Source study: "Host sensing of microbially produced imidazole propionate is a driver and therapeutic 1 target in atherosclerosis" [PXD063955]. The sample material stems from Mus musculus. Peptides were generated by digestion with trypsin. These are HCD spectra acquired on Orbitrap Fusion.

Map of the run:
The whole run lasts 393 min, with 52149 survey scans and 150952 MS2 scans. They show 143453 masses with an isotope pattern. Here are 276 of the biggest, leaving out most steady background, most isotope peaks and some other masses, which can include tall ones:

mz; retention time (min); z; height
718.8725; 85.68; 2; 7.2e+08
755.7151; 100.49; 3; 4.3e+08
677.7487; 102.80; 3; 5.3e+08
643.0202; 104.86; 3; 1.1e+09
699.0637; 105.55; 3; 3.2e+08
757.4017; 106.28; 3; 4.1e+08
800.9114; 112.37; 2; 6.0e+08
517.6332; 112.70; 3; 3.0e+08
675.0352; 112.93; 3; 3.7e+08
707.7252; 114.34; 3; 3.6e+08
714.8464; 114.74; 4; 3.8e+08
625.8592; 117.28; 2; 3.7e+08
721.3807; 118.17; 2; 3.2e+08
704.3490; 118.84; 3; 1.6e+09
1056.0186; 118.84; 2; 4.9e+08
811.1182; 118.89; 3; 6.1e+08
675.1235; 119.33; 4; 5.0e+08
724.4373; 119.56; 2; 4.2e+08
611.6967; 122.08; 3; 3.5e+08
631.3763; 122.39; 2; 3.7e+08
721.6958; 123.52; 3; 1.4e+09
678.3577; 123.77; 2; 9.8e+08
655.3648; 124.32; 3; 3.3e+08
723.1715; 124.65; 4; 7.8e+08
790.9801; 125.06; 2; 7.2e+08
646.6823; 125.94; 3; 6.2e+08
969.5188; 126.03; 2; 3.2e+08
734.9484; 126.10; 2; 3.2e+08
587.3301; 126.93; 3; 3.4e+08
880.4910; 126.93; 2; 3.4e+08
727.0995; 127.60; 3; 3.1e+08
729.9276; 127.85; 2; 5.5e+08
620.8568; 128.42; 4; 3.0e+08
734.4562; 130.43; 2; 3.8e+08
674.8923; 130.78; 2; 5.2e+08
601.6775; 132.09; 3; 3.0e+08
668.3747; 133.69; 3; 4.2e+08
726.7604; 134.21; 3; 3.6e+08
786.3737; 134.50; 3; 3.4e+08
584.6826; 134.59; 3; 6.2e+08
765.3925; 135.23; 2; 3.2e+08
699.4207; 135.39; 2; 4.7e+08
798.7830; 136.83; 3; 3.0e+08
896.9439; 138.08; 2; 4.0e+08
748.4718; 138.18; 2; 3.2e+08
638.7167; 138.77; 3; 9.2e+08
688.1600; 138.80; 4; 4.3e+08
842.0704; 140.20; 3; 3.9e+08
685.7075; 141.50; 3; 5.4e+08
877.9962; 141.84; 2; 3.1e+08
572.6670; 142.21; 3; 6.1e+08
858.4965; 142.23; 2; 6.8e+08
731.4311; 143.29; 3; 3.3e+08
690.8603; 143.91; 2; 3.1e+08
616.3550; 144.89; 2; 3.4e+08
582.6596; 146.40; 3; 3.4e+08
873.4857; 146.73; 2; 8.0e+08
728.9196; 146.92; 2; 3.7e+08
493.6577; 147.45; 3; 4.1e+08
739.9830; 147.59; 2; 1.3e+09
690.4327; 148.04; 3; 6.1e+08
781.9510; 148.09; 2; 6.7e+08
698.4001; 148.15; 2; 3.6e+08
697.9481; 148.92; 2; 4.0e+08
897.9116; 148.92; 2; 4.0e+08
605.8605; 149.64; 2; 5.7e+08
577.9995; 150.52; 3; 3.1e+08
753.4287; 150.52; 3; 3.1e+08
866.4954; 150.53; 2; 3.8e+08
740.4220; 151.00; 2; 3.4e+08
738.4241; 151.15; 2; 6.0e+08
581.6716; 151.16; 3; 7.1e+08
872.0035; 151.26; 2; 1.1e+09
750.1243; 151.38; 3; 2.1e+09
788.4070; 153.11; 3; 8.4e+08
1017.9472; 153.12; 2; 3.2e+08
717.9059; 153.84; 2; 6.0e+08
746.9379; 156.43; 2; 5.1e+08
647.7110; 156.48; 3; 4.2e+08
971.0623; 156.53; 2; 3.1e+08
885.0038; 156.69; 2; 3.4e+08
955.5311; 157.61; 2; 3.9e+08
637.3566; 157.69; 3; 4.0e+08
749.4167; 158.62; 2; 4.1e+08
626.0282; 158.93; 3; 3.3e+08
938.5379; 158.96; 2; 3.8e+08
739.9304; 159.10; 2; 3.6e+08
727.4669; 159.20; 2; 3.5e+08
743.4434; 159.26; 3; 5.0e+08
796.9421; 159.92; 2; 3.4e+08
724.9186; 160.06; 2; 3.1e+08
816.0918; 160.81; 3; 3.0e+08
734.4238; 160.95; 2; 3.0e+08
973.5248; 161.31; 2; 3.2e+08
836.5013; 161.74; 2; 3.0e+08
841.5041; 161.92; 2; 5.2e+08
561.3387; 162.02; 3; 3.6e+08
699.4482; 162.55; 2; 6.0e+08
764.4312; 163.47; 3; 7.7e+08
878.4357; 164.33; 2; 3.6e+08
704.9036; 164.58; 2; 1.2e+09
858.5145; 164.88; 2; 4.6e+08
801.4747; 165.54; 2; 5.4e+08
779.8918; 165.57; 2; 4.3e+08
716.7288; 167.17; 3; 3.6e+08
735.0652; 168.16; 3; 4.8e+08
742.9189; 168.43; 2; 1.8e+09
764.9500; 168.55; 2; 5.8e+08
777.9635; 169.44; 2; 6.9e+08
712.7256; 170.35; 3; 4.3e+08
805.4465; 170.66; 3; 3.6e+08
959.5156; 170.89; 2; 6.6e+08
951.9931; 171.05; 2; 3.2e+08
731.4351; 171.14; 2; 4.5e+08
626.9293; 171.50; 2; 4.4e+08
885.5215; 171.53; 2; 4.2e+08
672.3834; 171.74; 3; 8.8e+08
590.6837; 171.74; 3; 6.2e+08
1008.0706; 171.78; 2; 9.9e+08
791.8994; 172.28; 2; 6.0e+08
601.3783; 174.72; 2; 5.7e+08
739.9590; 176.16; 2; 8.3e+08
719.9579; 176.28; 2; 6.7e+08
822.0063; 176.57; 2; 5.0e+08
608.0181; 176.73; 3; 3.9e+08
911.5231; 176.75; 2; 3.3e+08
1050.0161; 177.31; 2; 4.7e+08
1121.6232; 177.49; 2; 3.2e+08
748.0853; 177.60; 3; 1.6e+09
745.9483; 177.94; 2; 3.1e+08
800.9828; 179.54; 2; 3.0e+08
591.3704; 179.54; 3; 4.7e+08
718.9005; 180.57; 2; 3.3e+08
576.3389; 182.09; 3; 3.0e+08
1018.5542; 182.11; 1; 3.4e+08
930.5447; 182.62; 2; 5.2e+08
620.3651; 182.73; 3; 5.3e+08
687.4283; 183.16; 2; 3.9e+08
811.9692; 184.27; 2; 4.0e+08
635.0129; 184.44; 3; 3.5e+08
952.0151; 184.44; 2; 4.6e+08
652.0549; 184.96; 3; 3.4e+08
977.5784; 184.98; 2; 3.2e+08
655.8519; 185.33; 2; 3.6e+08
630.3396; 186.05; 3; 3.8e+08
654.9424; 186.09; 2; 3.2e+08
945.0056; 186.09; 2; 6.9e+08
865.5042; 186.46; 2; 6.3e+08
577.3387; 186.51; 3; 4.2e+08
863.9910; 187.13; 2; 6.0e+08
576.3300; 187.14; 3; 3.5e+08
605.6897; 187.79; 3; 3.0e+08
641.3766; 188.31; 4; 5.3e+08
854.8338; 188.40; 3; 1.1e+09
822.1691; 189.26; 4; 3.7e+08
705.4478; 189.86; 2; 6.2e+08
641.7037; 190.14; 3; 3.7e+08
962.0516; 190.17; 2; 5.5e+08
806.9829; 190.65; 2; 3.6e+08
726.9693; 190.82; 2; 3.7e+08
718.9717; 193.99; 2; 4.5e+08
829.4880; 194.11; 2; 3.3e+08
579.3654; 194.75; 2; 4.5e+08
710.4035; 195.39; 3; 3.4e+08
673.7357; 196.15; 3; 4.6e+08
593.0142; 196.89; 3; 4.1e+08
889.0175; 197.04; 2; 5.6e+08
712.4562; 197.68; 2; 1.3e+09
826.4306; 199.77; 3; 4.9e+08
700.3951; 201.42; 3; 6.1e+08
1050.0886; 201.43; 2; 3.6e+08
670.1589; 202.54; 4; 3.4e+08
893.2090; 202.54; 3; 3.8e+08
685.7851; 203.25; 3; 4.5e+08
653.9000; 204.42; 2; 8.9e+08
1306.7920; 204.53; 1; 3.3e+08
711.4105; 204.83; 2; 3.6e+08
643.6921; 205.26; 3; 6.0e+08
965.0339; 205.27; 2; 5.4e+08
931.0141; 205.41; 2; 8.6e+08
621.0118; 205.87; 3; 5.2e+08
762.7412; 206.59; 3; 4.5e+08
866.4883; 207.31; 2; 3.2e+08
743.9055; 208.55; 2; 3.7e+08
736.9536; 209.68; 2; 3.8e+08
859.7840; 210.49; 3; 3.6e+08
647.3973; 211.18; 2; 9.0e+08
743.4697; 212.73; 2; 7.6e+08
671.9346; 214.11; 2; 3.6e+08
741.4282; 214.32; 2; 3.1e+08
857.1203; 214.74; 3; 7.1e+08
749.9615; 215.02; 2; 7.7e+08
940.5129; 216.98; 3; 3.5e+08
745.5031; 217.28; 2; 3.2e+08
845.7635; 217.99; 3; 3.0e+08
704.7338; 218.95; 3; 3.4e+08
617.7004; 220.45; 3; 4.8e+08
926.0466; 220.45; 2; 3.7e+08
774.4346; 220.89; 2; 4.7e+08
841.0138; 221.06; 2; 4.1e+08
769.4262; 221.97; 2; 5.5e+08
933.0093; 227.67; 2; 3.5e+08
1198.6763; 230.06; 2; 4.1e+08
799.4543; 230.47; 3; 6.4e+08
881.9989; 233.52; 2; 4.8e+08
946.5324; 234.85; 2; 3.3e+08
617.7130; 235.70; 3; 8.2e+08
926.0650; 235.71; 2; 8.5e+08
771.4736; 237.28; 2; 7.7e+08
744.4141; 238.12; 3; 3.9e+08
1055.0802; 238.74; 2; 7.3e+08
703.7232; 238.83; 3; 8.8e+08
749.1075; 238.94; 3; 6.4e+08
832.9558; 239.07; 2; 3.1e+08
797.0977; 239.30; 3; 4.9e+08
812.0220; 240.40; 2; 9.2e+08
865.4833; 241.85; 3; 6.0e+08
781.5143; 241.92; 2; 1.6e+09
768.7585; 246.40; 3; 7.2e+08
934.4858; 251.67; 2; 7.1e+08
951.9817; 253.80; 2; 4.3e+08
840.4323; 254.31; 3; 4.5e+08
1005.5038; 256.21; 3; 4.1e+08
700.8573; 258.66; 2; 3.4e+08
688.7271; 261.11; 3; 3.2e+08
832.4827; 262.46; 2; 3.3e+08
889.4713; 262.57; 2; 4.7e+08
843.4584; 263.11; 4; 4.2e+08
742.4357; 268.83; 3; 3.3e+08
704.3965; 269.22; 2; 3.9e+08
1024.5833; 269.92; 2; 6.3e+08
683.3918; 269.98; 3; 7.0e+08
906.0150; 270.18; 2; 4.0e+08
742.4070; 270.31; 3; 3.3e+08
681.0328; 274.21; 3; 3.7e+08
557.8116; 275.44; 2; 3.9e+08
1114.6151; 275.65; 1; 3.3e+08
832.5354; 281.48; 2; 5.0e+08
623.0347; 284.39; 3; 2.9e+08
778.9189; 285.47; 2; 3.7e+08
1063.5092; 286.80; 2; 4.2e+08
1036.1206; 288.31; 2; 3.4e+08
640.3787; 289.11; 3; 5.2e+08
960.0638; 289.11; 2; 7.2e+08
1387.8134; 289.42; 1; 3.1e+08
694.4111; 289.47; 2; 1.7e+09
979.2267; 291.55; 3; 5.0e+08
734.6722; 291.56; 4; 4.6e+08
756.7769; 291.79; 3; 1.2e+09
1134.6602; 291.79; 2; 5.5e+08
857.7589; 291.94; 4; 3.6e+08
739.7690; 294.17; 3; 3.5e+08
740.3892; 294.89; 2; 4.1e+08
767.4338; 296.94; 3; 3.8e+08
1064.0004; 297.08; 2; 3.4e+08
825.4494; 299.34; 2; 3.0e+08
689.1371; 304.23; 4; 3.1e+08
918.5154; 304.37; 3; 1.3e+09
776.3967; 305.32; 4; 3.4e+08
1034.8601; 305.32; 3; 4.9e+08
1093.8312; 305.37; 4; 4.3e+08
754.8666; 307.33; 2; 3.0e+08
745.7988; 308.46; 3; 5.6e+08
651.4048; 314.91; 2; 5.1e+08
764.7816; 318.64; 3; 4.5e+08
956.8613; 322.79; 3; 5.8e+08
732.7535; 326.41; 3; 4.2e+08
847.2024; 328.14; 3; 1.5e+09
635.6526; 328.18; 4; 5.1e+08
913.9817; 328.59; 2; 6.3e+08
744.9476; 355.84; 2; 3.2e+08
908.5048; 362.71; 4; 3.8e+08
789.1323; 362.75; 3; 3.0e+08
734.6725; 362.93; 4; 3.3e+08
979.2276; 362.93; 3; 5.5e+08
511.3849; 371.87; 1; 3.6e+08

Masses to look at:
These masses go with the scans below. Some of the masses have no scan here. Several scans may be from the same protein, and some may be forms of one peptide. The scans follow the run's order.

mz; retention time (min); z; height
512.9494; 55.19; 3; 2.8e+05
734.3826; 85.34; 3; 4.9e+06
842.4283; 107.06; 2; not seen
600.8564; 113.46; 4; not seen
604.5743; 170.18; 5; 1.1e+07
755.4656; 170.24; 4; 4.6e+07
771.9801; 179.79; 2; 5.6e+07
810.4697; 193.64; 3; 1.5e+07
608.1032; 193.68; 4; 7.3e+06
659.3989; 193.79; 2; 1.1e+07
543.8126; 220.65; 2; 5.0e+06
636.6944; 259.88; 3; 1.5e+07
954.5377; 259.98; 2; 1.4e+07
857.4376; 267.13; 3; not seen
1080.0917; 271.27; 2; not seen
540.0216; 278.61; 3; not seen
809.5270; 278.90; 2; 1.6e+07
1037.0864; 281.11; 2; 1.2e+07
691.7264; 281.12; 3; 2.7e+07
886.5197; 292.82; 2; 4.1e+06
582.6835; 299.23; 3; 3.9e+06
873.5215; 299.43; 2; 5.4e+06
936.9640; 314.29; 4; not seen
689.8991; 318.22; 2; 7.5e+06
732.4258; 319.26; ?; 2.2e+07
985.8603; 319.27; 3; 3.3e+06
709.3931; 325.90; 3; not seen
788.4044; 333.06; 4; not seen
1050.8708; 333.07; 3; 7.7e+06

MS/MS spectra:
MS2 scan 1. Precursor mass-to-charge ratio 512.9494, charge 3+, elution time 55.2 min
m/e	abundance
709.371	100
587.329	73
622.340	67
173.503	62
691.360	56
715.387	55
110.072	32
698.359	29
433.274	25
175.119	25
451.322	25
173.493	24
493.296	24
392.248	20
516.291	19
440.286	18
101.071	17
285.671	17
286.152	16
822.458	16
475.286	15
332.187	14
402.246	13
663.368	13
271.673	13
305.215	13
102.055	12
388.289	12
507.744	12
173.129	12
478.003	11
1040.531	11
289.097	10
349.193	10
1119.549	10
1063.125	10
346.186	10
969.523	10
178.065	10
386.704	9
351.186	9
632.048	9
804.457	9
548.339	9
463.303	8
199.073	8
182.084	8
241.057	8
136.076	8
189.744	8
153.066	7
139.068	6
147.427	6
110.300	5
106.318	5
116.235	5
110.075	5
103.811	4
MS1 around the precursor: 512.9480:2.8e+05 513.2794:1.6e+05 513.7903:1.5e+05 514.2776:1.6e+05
Sequence: (+304.21)-STESLQANVQR
P(correct): 99%
Protein: Large ribosomal subunit protein eL13 (Rpl13, P47963)
Fragment assignments:
175.119	y1
402.246	y3
516.291	y4
587.329	y5
715.387	y6
392.248	b1
493.296	b2
622.340	b3
709.371	b4
822.458	b5
286.152	y2-NH3
698.359	y6-NH3
475.286	b2-H2O
691.360	b4-H2O
101.071	imm. Q
102.055	imm. E
305.215	intact tag

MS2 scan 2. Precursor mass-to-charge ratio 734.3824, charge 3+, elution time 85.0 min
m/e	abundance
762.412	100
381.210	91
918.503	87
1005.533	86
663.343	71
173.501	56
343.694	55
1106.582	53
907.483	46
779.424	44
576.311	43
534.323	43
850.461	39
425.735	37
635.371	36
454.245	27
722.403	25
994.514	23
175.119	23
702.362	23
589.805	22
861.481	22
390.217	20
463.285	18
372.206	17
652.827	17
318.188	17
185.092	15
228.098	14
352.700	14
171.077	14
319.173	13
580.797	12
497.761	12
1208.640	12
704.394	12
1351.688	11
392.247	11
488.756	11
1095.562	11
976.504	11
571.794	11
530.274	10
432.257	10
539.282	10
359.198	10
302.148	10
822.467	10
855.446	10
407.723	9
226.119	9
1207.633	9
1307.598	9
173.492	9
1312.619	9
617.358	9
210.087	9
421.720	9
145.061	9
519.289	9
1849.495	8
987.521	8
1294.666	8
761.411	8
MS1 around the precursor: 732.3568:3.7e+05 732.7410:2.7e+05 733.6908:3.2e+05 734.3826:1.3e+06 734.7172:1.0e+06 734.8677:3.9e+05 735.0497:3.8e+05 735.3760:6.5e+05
Sequence: (+304.21)-SAATSGAGSTTSGVVSGSLGSR
P(correct): 99%
Protein: E3 ubiquitin-protein ligase HUWE1 (Huwe1, Q7TMY8)
Fragment assignments:
175.119	y1
319.173	y3
432.257	y4
519.289	y5
576.311	y6
663.343	y7
762.412	y8
861.481	y9
918.503	y10
1005.533	y11
1106.582	y12
1207.633	y13
1294.666	y14
1351.688	y15
392.247	b1
463.285	b2
534.323	b3
635.371	b4
722.403	b5
779.424	b6
850.461	b7
907.483	b8
994.514	b9
1095.562	b10
302.148	y3-NH3
987.521	y11-H2O
617.358	b4-H2O
704.394	b5-H2O
761.411	b6-H2O
976.504	b9-H2O
822.467	a7
145.061	internal SG
1208.640	y13 13C

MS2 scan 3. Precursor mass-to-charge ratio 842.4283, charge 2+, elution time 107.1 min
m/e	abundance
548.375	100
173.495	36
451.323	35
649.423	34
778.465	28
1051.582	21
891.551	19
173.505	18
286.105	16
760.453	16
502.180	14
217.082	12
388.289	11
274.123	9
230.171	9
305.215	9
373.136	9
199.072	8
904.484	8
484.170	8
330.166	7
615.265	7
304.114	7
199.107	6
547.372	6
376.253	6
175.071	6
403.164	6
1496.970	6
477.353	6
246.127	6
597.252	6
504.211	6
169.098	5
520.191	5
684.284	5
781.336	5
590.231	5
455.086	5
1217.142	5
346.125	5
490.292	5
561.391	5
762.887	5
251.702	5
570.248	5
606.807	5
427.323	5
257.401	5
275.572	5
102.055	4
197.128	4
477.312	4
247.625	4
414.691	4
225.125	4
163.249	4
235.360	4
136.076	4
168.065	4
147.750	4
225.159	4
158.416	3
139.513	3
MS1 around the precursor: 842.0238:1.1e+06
Sequence: SSESELC(+57.02)IETPK(+304.21)
P(correct): 99%
Protein: E3 ubiquitin-protein ligase HUWE1 (Huwe1, Q7TMY8)
Fragment assignments:
451.323	y1
548.375	y2
649.423	y3
778.465	y4
891.551	y5
1051.582	y6
175.071	b2
304.114	b3
520.191	b5
760.453	y4-H2O
286.105	b3-H2O
373.136	b4-H2O
502.180	b5-H2O
615.265	b6-H2O
199.072	internal SE-H2O
199.107	internal TP
217.082	internal SE
246.127	internal LC(+57.02)-CO
274.123	internal LC(+57.02)
330.166	internal SEL
346.125	internal ESE
403.164	internal ELC(+57.02)
504.211	internal C(+57.02)IET
102.055	imm. E
305.215	intact tag

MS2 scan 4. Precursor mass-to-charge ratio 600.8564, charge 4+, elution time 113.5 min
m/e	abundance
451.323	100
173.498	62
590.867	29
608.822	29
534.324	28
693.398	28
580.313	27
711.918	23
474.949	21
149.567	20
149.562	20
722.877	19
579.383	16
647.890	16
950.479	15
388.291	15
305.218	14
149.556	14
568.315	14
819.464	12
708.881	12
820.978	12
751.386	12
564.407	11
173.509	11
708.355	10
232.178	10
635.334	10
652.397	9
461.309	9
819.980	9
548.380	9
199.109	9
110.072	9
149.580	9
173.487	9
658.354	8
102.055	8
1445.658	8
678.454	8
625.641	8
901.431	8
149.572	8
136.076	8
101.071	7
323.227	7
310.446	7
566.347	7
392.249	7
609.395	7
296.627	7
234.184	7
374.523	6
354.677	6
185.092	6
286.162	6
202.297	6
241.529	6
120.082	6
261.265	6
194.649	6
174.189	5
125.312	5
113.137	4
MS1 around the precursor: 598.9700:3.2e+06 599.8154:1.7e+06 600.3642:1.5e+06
Sequence: (+304.21)-SQDK(+304.21)LNQVSNNIK(+304.21)
P(correct): 99%
Protein: Very-long-chain 3-oxoacyl-CoA reductase (Hsd17b12, O70503)
Fragment assignments:
451.323	y1
564.407	y2
678.454	y3
392.249	b1
635.334	b3
534.324	b4 2+
590.867	b5 2+
647.890	b6 2+
711.918	b7 2+
101.071	imm. Q
305.218	intact tag

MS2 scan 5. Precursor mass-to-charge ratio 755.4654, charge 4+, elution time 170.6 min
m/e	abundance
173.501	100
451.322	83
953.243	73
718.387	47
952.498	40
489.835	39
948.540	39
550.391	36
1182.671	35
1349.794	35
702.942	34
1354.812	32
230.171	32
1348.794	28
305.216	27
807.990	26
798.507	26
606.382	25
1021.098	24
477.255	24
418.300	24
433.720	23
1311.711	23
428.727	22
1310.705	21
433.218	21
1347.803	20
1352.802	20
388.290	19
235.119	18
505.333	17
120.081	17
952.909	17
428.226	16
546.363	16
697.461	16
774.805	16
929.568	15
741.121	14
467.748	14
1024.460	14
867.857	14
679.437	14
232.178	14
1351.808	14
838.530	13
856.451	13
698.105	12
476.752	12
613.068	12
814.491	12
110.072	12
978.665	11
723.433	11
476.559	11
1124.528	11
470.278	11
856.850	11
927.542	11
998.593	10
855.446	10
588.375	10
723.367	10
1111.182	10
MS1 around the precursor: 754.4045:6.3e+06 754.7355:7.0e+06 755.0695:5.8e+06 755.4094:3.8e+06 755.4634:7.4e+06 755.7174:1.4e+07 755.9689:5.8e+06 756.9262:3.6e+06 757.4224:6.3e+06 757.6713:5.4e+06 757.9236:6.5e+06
Sequence: (+304.21)-IQK(+304.21)PTLDK(+304.21)PSAETFVK(+304.21)
P(correct): 99%
Protein: Very-long-chain 3-oxoacyl-CoA reductase (Hsd17b12, O70503)
Fragment assignments:
451.322	y1
550.391	y2
697.461	y3
798.507	y4
998.593	y6
1182.671	y8
807.990	y9 2+
1021.098	y13 2+
867.857	y15 3+
418.300	b1
546.363	b2
978.665	b3
489.835	b3 2+
702.942	b7 2+
613.068	b8 3+
698.105	b11 3+
1111.182	b12 2+
741.121	b12 3+
774.805	b13 3+
856.850	b15 3+
120.081	imm. F
305.216	intact tag
Probably co-isolated: (+304.21)-TVTLGGDVFDPHGTLSGGAR/3 at m/z 754.40, with b2 505.333, b3 606.382, y8 718.387, y9 855.446, b7 948.540, y10 952.498

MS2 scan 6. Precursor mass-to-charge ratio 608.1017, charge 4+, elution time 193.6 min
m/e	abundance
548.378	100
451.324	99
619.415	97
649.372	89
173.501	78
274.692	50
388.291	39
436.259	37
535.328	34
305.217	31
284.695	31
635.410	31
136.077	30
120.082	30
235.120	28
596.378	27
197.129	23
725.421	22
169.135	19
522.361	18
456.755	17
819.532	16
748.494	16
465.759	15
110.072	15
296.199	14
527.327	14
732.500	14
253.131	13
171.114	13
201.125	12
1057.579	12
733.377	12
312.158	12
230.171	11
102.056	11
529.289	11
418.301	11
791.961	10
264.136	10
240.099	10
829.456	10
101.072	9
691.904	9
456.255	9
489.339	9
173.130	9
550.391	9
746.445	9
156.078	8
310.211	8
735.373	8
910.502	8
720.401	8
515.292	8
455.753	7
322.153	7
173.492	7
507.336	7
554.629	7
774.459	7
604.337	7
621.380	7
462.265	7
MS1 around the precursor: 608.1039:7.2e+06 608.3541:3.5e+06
Sequence: (+304.21)-MVNPTTVLESPHSLPAK(+304.21)
P(correct): 99%
Protein: E3 ubiquitin-protein ligase HUWE1 (Huwe1, Q7TMY8)
Fragment assignments:
451.324	y1
522.361	y2
619.415	y3
310.211	y3 2+
732.500	y4
819.532	y5
527.327	y7 2+
691.904	y10 2+
791.961	y12 2+
436.259	b1
535.328	b2
649.372	b3
829.456	b5-H2O
507.336	a2
621.380	a3
322.153	internal SPH
102.056	imm. E
110.072	imm. H
305.217	intact tag

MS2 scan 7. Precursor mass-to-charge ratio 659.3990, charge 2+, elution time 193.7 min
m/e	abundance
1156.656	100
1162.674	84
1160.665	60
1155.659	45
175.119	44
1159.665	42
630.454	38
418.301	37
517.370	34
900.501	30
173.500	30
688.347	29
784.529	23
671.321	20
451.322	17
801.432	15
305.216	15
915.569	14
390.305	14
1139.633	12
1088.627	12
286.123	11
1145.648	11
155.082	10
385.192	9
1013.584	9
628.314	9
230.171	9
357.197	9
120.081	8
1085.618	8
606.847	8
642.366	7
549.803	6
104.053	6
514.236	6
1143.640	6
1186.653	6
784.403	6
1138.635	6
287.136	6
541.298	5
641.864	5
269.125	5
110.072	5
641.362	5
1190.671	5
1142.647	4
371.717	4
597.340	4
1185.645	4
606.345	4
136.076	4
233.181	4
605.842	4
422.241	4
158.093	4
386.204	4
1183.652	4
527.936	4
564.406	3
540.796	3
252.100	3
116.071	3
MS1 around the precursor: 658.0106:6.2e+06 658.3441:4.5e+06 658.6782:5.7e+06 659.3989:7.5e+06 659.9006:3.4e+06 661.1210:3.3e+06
Sequence: (+304.21)-LVLPGMVER
P(correct): 95%
Protein: Very-long-chain 3-oxoacyl-CoA reductase (Hsd17b12, O70503) (or a close relative)
Fragment assignments:
175.119	y1
688.347	y6
801.432	y7
900.501	y8
418.301	b1
517.370	b2
630.454	b3
784.529	b5
915.569	b6
158.093	y1-NH3
287.136	y2-NH3
386.204	y3-NH3
671.321	y6-NH3
784.403	y7-NH3
390.305	a1
286.123	internal PGM
385.192	internal PGMV
514.236	internal PGMVE
104.053	imm. M
305.216	intact tag

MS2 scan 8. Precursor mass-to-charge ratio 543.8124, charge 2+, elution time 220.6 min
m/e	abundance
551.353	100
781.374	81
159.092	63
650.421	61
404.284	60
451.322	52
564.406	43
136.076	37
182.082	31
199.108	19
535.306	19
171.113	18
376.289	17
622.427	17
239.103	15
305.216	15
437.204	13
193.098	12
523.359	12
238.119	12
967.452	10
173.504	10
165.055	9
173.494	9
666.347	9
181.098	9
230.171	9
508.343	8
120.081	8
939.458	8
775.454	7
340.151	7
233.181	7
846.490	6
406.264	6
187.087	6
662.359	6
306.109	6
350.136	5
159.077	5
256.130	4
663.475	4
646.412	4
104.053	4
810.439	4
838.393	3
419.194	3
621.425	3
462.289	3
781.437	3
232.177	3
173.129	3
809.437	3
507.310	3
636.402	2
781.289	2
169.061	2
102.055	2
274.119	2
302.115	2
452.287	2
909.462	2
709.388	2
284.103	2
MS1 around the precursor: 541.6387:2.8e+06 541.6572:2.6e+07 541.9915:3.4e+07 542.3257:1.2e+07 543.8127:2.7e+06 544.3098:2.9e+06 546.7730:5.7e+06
Sequence: (+304.21)-VFVPTGY
P(correct): 99%
Protein: Epoxide hydrolase 1 (Ephx1, Q9D379)
Fragment assignments:
182.082	y1
239.103	y2
340.151	y3
437.204	y4
404.284	b1
551.353	b2
650.421	b3
419.194	y4-H2O
376.289	a1
523.359	a2
622.427	a3
159.077	internal TG
171.113	internal PT-CO
181.098	internal PT-H2O
199.108	internal PT
238.119	internal PTG-H2O
256.130	internal PTG
120.081	imm. F
136.076	imm. Y
305.216	intact tag

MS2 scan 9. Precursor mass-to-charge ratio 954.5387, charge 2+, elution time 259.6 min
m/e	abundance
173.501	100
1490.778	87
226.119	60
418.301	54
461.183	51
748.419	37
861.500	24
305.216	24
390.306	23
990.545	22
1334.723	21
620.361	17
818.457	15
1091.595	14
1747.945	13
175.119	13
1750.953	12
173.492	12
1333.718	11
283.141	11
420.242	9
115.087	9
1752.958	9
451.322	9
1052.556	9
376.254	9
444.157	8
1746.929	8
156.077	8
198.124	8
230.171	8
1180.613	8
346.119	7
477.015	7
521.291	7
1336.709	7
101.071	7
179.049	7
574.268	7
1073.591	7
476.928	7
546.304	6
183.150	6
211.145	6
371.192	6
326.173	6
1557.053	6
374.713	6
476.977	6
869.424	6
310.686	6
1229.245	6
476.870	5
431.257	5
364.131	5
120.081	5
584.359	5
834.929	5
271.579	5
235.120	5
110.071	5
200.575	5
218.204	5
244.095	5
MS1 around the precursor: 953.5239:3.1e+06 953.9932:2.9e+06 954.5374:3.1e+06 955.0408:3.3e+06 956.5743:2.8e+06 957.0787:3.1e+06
Sequence: (+304.21)-LPGGVQSFPQFSALR
P(correct): 90%
Protein: E3 ubiquitin-protein ligase HUWE1 (Huwe1, Q7TMY8)
Fragment assignments:
175.119	y1
818.457	y7
1052.556	y9
1180.613	y10
1336.709	y12
1490.778	y14
418.301	b1
1073.591	b8-NH3
390.306	a1
101.071	imm. Q
120.081	imm. F
305.216	intact tag

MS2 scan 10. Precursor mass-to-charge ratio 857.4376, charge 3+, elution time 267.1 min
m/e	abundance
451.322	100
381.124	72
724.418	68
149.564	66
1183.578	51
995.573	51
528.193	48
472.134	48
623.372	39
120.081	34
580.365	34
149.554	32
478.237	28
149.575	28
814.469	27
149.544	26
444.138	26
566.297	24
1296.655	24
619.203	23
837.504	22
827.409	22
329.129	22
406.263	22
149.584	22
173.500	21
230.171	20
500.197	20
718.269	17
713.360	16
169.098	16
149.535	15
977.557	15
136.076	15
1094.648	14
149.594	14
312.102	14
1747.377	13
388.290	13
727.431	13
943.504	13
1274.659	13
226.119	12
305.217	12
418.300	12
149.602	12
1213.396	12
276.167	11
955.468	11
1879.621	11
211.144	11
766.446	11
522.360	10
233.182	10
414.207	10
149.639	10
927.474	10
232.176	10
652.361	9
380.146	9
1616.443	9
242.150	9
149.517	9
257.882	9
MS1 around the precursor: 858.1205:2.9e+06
Sequence: (+304.21)-TC(+57.02)FNQLDLPAYESFEK(+304.21)
P(correct): 99%
Protein: E3 ubiquitin-protein ligase HUWE1 (Huwe1, Q7TMY8)
Fragment assignments:
451.322	y1
580.365	y2
727.431	y3
814.469	y4
943.504	y5
1274.659	y8
406.263	b1
566.297	b2
713.360	b3
827.409	b4
955.468	b5
1183.578	b7
1296.655	b8
927.474	a5
380.146	internal YES
120.081	imm. F
136.076	imm. Y
305.217	intact tag

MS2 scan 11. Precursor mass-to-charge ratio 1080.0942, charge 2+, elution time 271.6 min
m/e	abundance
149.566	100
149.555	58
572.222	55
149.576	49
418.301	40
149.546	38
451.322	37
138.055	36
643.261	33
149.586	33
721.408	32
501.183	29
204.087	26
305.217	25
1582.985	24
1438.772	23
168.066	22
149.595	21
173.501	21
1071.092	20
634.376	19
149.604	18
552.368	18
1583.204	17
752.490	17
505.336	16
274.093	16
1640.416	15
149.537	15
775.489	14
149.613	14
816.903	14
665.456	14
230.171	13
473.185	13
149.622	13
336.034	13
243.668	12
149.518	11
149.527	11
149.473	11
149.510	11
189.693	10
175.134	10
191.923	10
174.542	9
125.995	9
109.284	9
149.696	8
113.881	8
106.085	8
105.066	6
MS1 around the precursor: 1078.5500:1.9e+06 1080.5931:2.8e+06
Sequence: (+304.21)-ISESPSEIMESLTK(+304.21)
P(correct): 99%
Protein: E3 ubiquitin-protein ligase HUWE1 (Huwe1, Q7TMY8)
Fragment assignments:
451.322	y1
552.368	y2
665.456	y3
752.490	y4
1438.772	y10
418.301	b1
505.336	b2
634.376	b3
721.408	b4
1071.092	prec-H2O 2+
305.217	intact tag

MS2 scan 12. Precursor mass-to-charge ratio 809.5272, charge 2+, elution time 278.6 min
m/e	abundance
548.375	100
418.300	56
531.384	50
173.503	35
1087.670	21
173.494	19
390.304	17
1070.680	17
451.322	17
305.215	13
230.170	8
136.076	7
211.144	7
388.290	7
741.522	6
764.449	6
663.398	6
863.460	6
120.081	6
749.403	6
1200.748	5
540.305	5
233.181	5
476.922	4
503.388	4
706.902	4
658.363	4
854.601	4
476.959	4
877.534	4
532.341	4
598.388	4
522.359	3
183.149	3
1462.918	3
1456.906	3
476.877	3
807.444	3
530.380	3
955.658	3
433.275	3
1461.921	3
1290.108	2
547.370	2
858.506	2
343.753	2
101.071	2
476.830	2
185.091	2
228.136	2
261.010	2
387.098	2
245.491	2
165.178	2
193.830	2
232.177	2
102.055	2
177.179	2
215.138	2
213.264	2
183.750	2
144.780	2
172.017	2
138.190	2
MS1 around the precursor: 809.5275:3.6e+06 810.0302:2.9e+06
Sequence: (+304.21)-IIPLLTDPK(+304.21)
P(correct): 99%
Protein: Epoxide hydrolase 1 (Ephx1, Q9D379)
Fragment assignments:
451.322	y1
548.375	y2
663.398	y3
764.449	y4
877.534	y5
1087.670	y7
1200.748	y8
418.300	b1
531.384	b2
741.522	b4
854.601	b5
955.658	b6
1070.680	b7
390.304	a1
503.388	a2
183.149	internal IP-CO
211.144	internal IP
215.138	internal LT
540.305	internal PLLTD
305.215	intact tag

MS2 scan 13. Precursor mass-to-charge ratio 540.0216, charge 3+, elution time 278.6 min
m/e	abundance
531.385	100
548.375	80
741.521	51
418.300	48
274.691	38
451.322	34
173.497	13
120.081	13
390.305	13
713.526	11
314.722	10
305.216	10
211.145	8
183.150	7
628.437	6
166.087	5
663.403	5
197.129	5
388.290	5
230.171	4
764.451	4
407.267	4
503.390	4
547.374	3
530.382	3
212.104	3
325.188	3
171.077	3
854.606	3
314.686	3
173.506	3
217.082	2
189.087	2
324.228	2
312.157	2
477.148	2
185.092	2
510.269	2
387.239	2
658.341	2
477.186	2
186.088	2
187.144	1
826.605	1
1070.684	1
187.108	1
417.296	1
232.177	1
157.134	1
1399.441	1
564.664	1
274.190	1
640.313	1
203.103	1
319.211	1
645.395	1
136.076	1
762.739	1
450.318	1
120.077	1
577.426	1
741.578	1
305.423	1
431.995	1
The same neutral mass as scan 12, in a different charge state and at about the same time. Recurring here: scan 12's b2, b4, b5, b7, y1, y2, y3 and y4.
Sequence: (+304.21)-IIPLLTDPK(+304.21)
P(correct): 99%
Protein: Epoxide hydrolase 1 (Ephx1, Q9D379)
Fragment assignments:
451.322	y1
548.375	y2
274.691	y2 2+
663.403	y3
764.451	y4
418.300	b1
531.385	b2
628.437	b3
741.521	b4
854.606	b5
1070.684	b7
645.395	y3-H2O
390.305	a1
503.390	a2
713.526	a4
183.150	internal IP-CO
189.087	internal TD-CO
211.145	internal IP
217.082	internal TD
324.228	internal IPL
305.216	intact tag

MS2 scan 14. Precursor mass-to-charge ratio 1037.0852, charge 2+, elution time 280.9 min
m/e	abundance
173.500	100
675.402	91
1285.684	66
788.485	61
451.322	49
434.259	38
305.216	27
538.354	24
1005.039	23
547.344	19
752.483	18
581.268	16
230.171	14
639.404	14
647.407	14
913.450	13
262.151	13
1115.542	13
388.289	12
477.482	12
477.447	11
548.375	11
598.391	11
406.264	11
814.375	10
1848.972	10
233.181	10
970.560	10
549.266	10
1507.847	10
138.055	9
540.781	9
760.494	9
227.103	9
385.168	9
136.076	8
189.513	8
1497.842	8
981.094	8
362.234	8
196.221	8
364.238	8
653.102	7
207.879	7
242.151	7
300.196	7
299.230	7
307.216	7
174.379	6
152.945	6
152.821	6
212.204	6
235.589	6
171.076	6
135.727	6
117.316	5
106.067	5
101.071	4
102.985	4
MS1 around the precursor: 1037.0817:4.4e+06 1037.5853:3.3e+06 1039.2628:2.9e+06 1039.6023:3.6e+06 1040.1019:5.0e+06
Sequence: (+304.21)-ELQLPSMSMLTSK(+304.21)
P(correct): 99%
Protein: E3 ubiquitin-protein ligase HUWE1 (Huwe1, Q7TMY8)
Fragment assignments:
451.322	y1
538.354	y2
639.404	y3
752.483	y4
970.560	y6
1285.684	y9
434.259	b1
547.344	b2
675.402	b3
788.485	b4
406.264	a1
647.407	a3
760.494	a4
242.151	internal LQ
101.071	imm. Q
305.216	intact tag

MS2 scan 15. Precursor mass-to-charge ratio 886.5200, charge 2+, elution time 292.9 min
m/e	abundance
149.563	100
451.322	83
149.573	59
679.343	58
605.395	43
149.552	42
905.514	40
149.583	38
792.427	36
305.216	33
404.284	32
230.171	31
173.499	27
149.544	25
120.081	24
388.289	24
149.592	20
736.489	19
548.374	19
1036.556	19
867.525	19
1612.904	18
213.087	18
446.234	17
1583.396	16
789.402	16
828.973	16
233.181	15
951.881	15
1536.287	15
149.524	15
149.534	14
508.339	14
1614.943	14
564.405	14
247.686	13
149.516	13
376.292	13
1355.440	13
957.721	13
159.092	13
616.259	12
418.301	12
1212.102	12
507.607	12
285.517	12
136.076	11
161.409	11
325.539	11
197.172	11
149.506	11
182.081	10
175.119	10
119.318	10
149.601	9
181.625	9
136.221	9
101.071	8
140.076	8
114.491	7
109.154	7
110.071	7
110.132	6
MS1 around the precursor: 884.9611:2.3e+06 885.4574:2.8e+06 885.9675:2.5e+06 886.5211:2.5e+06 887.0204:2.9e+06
Sequence: (+304.21)-VC(+57.02)DLIMTAIK(+304.21)
P(correct): 99%
Protein: E3 ubiquitin-protein ligase HUWE1 (Huwe1, Q7TMY8)
Fragment assignments:
451.322	y1
564.405	y2
736.489	y4
867.525	y5
404.284	b1
679.343	b3
792.427	b4
905.514	b5
1036.556	b6
376.292	a1
305.216	intact tag

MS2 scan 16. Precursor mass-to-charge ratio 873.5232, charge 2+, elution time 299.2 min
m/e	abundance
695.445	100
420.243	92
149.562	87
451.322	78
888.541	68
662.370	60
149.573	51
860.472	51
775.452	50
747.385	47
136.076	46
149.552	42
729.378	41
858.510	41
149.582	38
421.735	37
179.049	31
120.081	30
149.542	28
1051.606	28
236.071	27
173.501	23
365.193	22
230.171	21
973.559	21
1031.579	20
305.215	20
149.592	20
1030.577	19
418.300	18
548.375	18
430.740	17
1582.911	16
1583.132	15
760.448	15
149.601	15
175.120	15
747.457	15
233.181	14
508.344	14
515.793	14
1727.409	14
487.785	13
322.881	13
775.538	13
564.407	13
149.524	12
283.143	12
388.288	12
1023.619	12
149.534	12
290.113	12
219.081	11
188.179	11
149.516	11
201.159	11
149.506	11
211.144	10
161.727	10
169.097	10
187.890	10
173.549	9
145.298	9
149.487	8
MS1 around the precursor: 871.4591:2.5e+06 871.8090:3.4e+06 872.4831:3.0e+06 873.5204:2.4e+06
Sequence: (+304.21)-DLELLYPFK(+304.21)
P(correct): 98%
Protein: Epoxide hydrolase 1 (Ephx1, Q9D379)
Fragment assignments:
451.322	y1
695.445	y3
858.510	y4
420.243	b1
662.370	b3
775.452	b4
888.541	b5
1051.606	b6
747.457	a4
120.081	imm. F
136.076	imm. Y
305.215	intact tag

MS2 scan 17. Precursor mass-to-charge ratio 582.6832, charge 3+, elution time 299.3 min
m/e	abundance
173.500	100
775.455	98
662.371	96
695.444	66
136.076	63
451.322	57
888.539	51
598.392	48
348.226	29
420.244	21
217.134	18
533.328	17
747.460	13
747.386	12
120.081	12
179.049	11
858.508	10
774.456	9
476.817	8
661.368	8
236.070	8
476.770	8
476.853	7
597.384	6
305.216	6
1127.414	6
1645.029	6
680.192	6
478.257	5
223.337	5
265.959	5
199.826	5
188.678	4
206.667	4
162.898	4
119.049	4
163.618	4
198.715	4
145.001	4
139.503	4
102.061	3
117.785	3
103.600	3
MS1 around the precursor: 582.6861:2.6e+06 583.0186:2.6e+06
Same neutral mass as scan 16, in a different charge state and at about the same time. The peaks in common include that scan's b1, b3, b4, b5, y1, y3 and y4.
Sequence: (+304.21)-DLELLYPFK(+304.21)
P(correct): 99%
Protein: Epoxide hydrolase 1 (Ephx1, Q9D379)
Fragment assignments:
451.322	y1
598.392	y2
695.444	y3
348.226	y3 2+
858.508	y4
420.244	b1
533.328	b2
662.371	b3
775.455	b4
888.539	b5
747.460	a4
120.081	imm. F
136.076	imm. Y
305.216	intact tag

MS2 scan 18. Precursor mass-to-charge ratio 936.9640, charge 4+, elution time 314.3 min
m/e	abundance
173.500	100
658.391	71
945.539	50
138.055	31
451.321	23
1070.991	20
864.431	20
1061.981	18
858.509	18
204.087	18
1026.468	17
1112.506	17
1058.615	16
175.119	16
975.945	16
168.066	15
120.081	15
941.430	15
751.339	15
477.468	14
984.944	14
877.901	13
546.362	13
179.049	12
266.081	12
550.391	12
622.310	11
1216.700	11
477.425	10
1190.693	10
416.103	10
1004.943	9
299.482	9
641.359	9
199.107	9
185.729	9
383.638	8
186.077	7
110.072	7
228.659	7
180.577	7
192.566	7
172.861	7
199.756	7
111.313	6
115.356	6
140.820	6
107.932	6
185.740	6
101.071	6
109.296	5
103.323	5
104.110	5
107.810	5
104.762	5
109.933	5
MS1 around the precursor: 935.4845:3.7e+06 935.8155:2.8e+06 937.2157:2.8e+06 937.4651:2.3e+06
Sequence: (+304.21)-SDDELLDDFFHDQSTATSQAGTLSSIPTALTR isolated at M+1
P(correct): 90%
Protein: E3 ubiquitin-protein ligase HUWE1 (Huwe1, Q7TMY8)
Fragment assignments:
175.119	y1
658.391	y6
858.509	y8
945.539	y9
1058.615	y10
1216.700	y12
622.310	b3
751.339	b4
864.431	b5
941.430	b13 2+
984.944	b14 2+
1070.991	b16 2+
641.359	y6-NH3
975.945	b14-H2O 2+
1026.468	b15-H2O 2+
1061.981	b16-H2O 2+
1112.506	b17-H2O 2+
199.107	internal PT
101.071	imm. Q
110.072	imm. H
120.081	imm. F

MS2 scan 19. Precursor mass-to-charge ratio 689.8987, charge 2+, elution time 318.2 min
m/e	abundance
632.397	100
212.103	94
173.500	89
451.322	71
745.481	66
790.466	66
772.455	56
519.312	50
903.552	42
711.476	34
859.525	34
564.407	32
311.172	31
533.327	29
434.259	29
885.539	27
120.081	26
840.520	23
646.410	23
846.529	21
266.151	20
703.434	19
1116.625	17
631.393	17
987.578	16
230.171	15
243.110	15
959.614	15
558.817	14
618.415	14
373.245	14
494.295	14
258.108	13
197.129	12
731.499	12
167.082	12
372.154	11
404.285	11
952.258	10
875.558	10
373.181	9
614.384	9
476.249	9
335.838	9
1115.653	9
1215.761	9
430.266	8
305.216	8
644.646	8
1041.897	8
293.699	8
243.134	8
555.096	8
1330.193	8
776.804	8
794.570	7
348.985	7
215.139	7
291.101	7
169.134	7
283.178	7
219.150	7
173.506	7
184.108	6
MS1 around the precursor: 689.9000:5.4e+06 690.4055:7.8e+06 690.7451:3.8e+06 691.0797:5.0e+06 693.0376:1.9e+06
Sequence: (+304.21)-EVLGSLPNVF
P(correct): 99%
Protein: E3 ubiquitin-protein ligase HUWE1 (Huwe1, Q7TMY8)
Fragment assignments:
476.249	y4
434.259	b1
533.327	b2
646.410	b3
703.434	b4
790.466	b5
903.552	b6
772.455	b5-H2O
885.539	b6-H2O
618.415	a3
875.558	a6
311.172	internal PNV
120.081	imm. F
305.216	intact tag

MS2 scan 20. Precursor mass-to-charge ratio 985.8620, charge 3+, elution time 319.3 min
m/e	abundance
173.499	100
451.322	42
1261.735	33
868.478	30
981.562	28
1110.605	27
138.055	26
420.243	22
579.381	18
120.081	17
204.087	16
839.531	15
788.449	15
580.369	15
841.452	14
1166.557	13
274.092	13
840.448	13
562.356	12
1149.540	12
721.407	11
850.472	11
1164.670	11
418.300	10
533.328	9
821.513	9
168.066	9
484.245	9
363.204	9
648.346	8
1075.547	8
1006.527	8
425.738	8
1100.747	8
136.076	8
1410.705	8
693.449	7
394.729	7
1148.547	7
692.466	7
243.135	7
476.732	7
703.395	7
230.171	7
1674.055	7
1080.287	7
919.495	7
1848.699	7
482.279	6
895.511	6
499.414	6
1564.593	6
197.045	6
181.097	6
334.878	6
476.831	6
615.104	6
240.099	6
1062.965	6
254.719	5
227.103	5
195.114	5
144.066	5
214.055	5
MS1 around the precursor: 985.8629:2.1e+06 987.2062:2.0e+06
Sequence: (+304.21)-DPTLGMSC(+57.02)PPPAFVDQVFLQK(+304.21)
P(correct): 90%
Protein: eEF1A lysine and N-terminal methyltransferase (Mettl13, Q91YR5)
Fragment assignments:
451.322	y1
579.381	y2
692.466	y3
839.531	y4
895.511	y13 2+
420.243	b1
788.449	b5
919.495	b6
1006.527	b7
1166.557	b8
562.356	y2-NH3
1164.670	y7-NH3
1148.547	b8-H2O
363.204	internal PPPA
120.081	imm. F
Probably co-isolated: (+304.21)-LDTSFLEQGDVSVPTLEQLEK(+304.21)/3 at m/z 986.21, with b2 533.328, y2 580.369, y3 693.449, b4 721.407, y4 821.513, b5 868.478, b6 981.562, b7 1110.605, y8 1261.735, b10 1410.705

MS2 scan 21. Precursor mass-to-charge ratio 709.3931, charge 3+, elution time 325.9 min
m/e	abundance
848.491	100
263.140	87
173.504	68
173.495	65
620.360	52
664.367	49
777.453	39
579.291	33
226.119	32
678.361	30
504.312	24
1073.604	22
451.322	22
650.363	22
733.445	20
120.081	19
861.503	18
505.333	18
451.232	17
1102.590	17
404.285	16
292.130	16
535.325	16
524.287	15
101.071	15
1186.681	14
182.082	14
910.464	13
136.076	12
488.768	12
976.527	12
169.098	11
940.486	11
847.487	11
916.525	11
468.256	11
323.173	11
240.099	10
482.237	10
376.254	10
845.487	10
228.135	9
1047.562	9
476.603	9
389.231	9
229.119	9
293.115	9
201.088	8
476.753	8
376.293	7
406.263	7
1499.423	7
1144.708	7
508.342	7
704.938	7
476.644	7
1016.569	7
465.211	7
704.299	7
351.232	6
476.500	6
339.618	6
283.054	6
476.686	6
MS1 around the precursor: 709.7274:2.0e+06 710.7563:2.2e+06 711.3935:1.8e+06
Sequence: (+304.21)-VMELAPAGLPPQQQVPF
P(correct): 99%
Protein: eEF1A lysine and N-terminal methyltransferase (Mettl13, Q91YR5)
Fragment assignments:
263.140	y2
940.486	y8
404.285	b1
535.325	b2
664.367	b3
777.453	b4
848.491	b5
1073.604	b8
1186.681	b9
376.293	a1
226.119	internal PAG
323.173	internal PPQ
451.232	internal PPQQ
482.237	internal PQQQ
579.291	internal PPQQQ
678.361	internal PPQQQV
101.071	imm. Q
120.081	imm. F

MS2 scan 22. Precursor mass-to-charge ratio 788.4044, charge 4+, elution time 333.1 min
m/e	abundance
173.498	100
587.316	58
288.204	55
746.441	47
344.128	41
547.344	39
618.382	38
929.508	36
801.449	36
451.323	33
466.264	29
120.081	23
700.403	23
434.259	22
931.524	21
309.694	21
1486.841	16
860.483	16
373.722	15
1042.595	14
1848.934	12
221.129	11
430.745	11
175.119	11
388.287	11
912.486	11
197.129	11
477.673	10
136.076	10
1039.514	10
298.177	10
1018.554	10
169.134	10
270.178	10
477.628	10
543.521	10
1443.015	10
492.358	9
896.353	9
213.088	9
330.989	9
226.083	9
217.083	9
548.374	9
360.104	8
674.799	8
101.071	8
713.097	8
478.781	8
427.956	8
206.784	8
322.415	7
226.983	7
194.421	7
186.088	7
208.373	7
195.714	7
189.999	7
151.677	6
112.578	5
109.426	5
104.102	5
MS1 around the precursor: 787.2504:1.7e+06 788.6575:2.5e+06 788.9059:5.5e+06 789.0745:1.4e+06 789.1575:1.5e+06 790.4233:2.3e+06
Sequence: (+304.21)-ELAQNASSDTPMDPVTFIQTLPSDLR
P(correct): 99%
Protein: E3 ubiquitin-protein ligase HUWE1 (Huwe1, Q7TMY8)
Fragment assignments:
175.119	y1
288.204	y2
587.316	y5
700.403	y6
801.449	y7
929.508	y8
1042.595	y9
1486.841	y13
434.259	b1
547.344	b2
618.382	b3
746.441	b4
860.483	b5
931.524	b6
1018.554	b7
912.486	y8-NH3
169.134	internal PV-CO
186.088	internal NA
197.129	internal PV
213.088	internal DP
217.083	internal DT
298.177	internal PVT
344.128	internal PMD
101.071	imm. Q
120.081	imm. F

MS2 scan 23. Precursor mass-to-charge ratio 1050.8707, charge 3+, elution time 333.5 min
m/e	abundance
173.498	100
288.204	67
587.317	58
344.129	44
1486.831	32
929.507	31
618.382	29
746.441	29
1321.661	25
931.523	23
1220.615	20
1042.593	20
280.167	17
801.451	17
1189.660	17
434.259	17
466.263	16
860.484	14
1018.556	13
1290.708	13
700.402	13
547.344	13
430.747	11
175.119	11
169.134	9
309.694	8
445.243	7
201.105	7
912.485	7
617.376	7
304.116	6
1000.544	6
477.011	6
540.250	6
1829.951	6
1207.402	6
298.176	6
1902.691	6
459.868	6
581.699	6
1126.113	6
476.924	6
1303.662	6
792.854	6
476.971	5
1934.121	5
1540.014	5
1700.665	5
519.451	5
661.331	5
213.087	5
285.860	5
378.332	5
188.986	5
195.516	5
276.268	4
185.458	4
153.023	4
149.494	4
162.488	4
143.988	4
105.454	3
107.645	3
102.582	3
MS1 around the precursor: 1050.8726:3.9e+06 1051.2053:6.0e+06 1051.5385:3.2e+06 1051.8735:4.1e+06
Same neutral mass as scan 22, at another charge and at about the same time. Shared peaks include that scan's y1, y2, y5, y6, y7, y8, y9 and y13.
Sequence: (+304.21)-ELAQNASSDTPMDPVTFIQTLPSDLR
P(correct): 99%
Protein: E3 ubiquitin-protein ligase HUWE1 (Huwe1, Q7TMY8)
Fragment assignments:
175.119	y1
288.204	y2
587.317	y5
700.402	y6
801.451	y7
929.507	y8
1042.593	y9
1189.660	y10
1290.708	y11
1486.831	y13
1829.951	y16
434.259	b1
547.344	b2
618.382	b3
746.441	b4
860.484	b5
931.523	b6
1018.556	b7
1220.615	b9
1321.661	b10
912.485	y8-NH3
1000.544	b7-H2O
1303.662	b10-H2O
213.087	internal DP
280.167	internal PVT-H2O
298.176	internal PVT
304.116	internal SDT
344.129	internal PMD
445.243	internal PVTF
540.250	internal PMDPV

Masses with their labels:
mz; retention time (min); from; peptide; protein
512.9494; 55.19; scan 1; (+304.21)-STESLQANVQR; Rpl13
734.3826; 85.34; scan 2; (+304.21)-SAATSGAGSTTSGVVSGSLGSR; Huwe1
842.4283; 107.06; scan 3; SSESELC(+57.02)IETPK(+304.21); Huwe1
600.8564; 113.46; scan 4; (+304.21)-SQDK(+304.21)LNQVSNNIK(+304.21); Hsd17b12
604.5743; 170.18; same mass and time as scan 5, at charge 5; (+304.21)-IQK(+304.21)PTLDK(+304.21)PSAETFVK(+304.21); Hsd17b12
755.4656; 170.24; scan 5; (+304.21)-IQK(+304.21)PTLDK(+304.21)PSAETFVK(+304.21); Hsd17b12
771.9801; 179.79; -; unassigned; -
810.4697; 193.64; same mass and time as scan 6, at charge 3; (+304.21)-MVNPTTVLESPHSLPAK(+304.21); Huwe1
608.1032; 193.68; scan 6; (+304.21)-MVNPTTVLESPHSLPAK(+304.21); Huwe1
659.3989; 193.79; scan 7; (+304.21)-LVLPGMVER; Hsd17b12 (or a close relative)
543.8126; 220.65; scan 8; (+304.21)-VFVPTGY; Ephx1
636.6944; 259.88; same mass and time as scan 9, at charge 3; (+304.21)-LPGGVQSFPQFSALR; Huwe1
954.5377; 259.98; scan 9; (+304.21)-LPGGVQSFPQFSALR; Huwe1
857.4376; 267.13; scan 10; (+304.21)-TC(+57.02)FNQLDLPAYESFEK(+304.21); Huwe1
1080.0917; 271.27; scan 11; (+304.21)-ISESPSEIMESLTK(+304.21); Huwe1
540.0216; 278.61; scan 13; (+304.21)-IIPLLTDPK(+304.21); Ephx1
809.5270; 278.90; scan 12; (+304.21)-IIPLLTDPK(+304.21); Ephx1
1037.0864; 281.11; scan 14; (+304.21)-ELQLPSMSMLTSK(+304.21); Huwe1
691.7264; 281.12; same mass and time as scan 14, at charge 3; (+304.21)-ELQLPSMSMLTSK(+304.21); Huwe1
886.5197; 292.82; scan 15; (+304.21)-VC(+57.02)DLIMTAIK(+304.21); Huwe1
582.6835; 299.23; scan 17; (+304.21)-DLELLYPFK(+304.21); Ephx1
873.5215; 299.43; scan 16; (+304.21)-DLELLYPFK(+304.21); Ephx1
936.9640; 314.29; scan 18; (+304.21)-SDDELLDDFFHDQSTATSQAGTLSSIPTALTR isolated at M+1; Huwe1
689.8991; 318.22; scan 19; (+304.21)-EVLGSLPNVF; Huwe1
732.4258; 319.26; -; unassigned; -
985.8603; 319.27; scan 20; (+304.21)-DPTLGMSC(+57.02)PPPAFVDQVFLQK(+304.21); Mettl13
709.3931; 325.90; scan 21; (+304.21)-VMELAPAGLPPQQQVPF; Mettl13
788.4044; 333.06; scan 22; (+304.21)-ELAQNASSDTPMDPVTFIQTLPSDLR; Huwe1
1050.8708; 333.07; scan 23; (+304.21)-ELAQNASSDTPMDPVTFIQTLPSDLR; Huwe1

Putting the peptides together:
- Scans 2, 3, 6, 9, 10, 11, 14, 15, 18, 19, 22 and 23: 11 peptides of E3 ubiquitin-protein ligase HUWE1 (Huwe1, Q7TMY8). These scans cover residues 232-245, 599-608, 1209-1240, 1461-1470, 1844-1865, 2619-2650, 3045-3070, 3233-3244, 3705-3717 and 4343-4358 of its 4377 residues.
- Scans 4, 5 and 7: 3 peptides of Very-long-chain 3-oxoacyl-CoA reductase (Hsd17b12, O70503). These scans cover residues 83-95, 171-179 and 242-257 of its 312 residues. 1 of the peptides could also come from a close relative.
- Scans 8, 12, 13, 16 and 17: 3 peptides of Epoxide hydrolase 1 (Ephx1, Q9D379). These scans cover residues 160-168, 278-286 and 392-398 of its 455 residues.
- Scans 20 and 21: 2 peptides of eEF1A lysine and N-terminal methyltransferase (Mettl13, Q91YR5). These scans cover residues 358-374 and 579-599 of its 698 residues.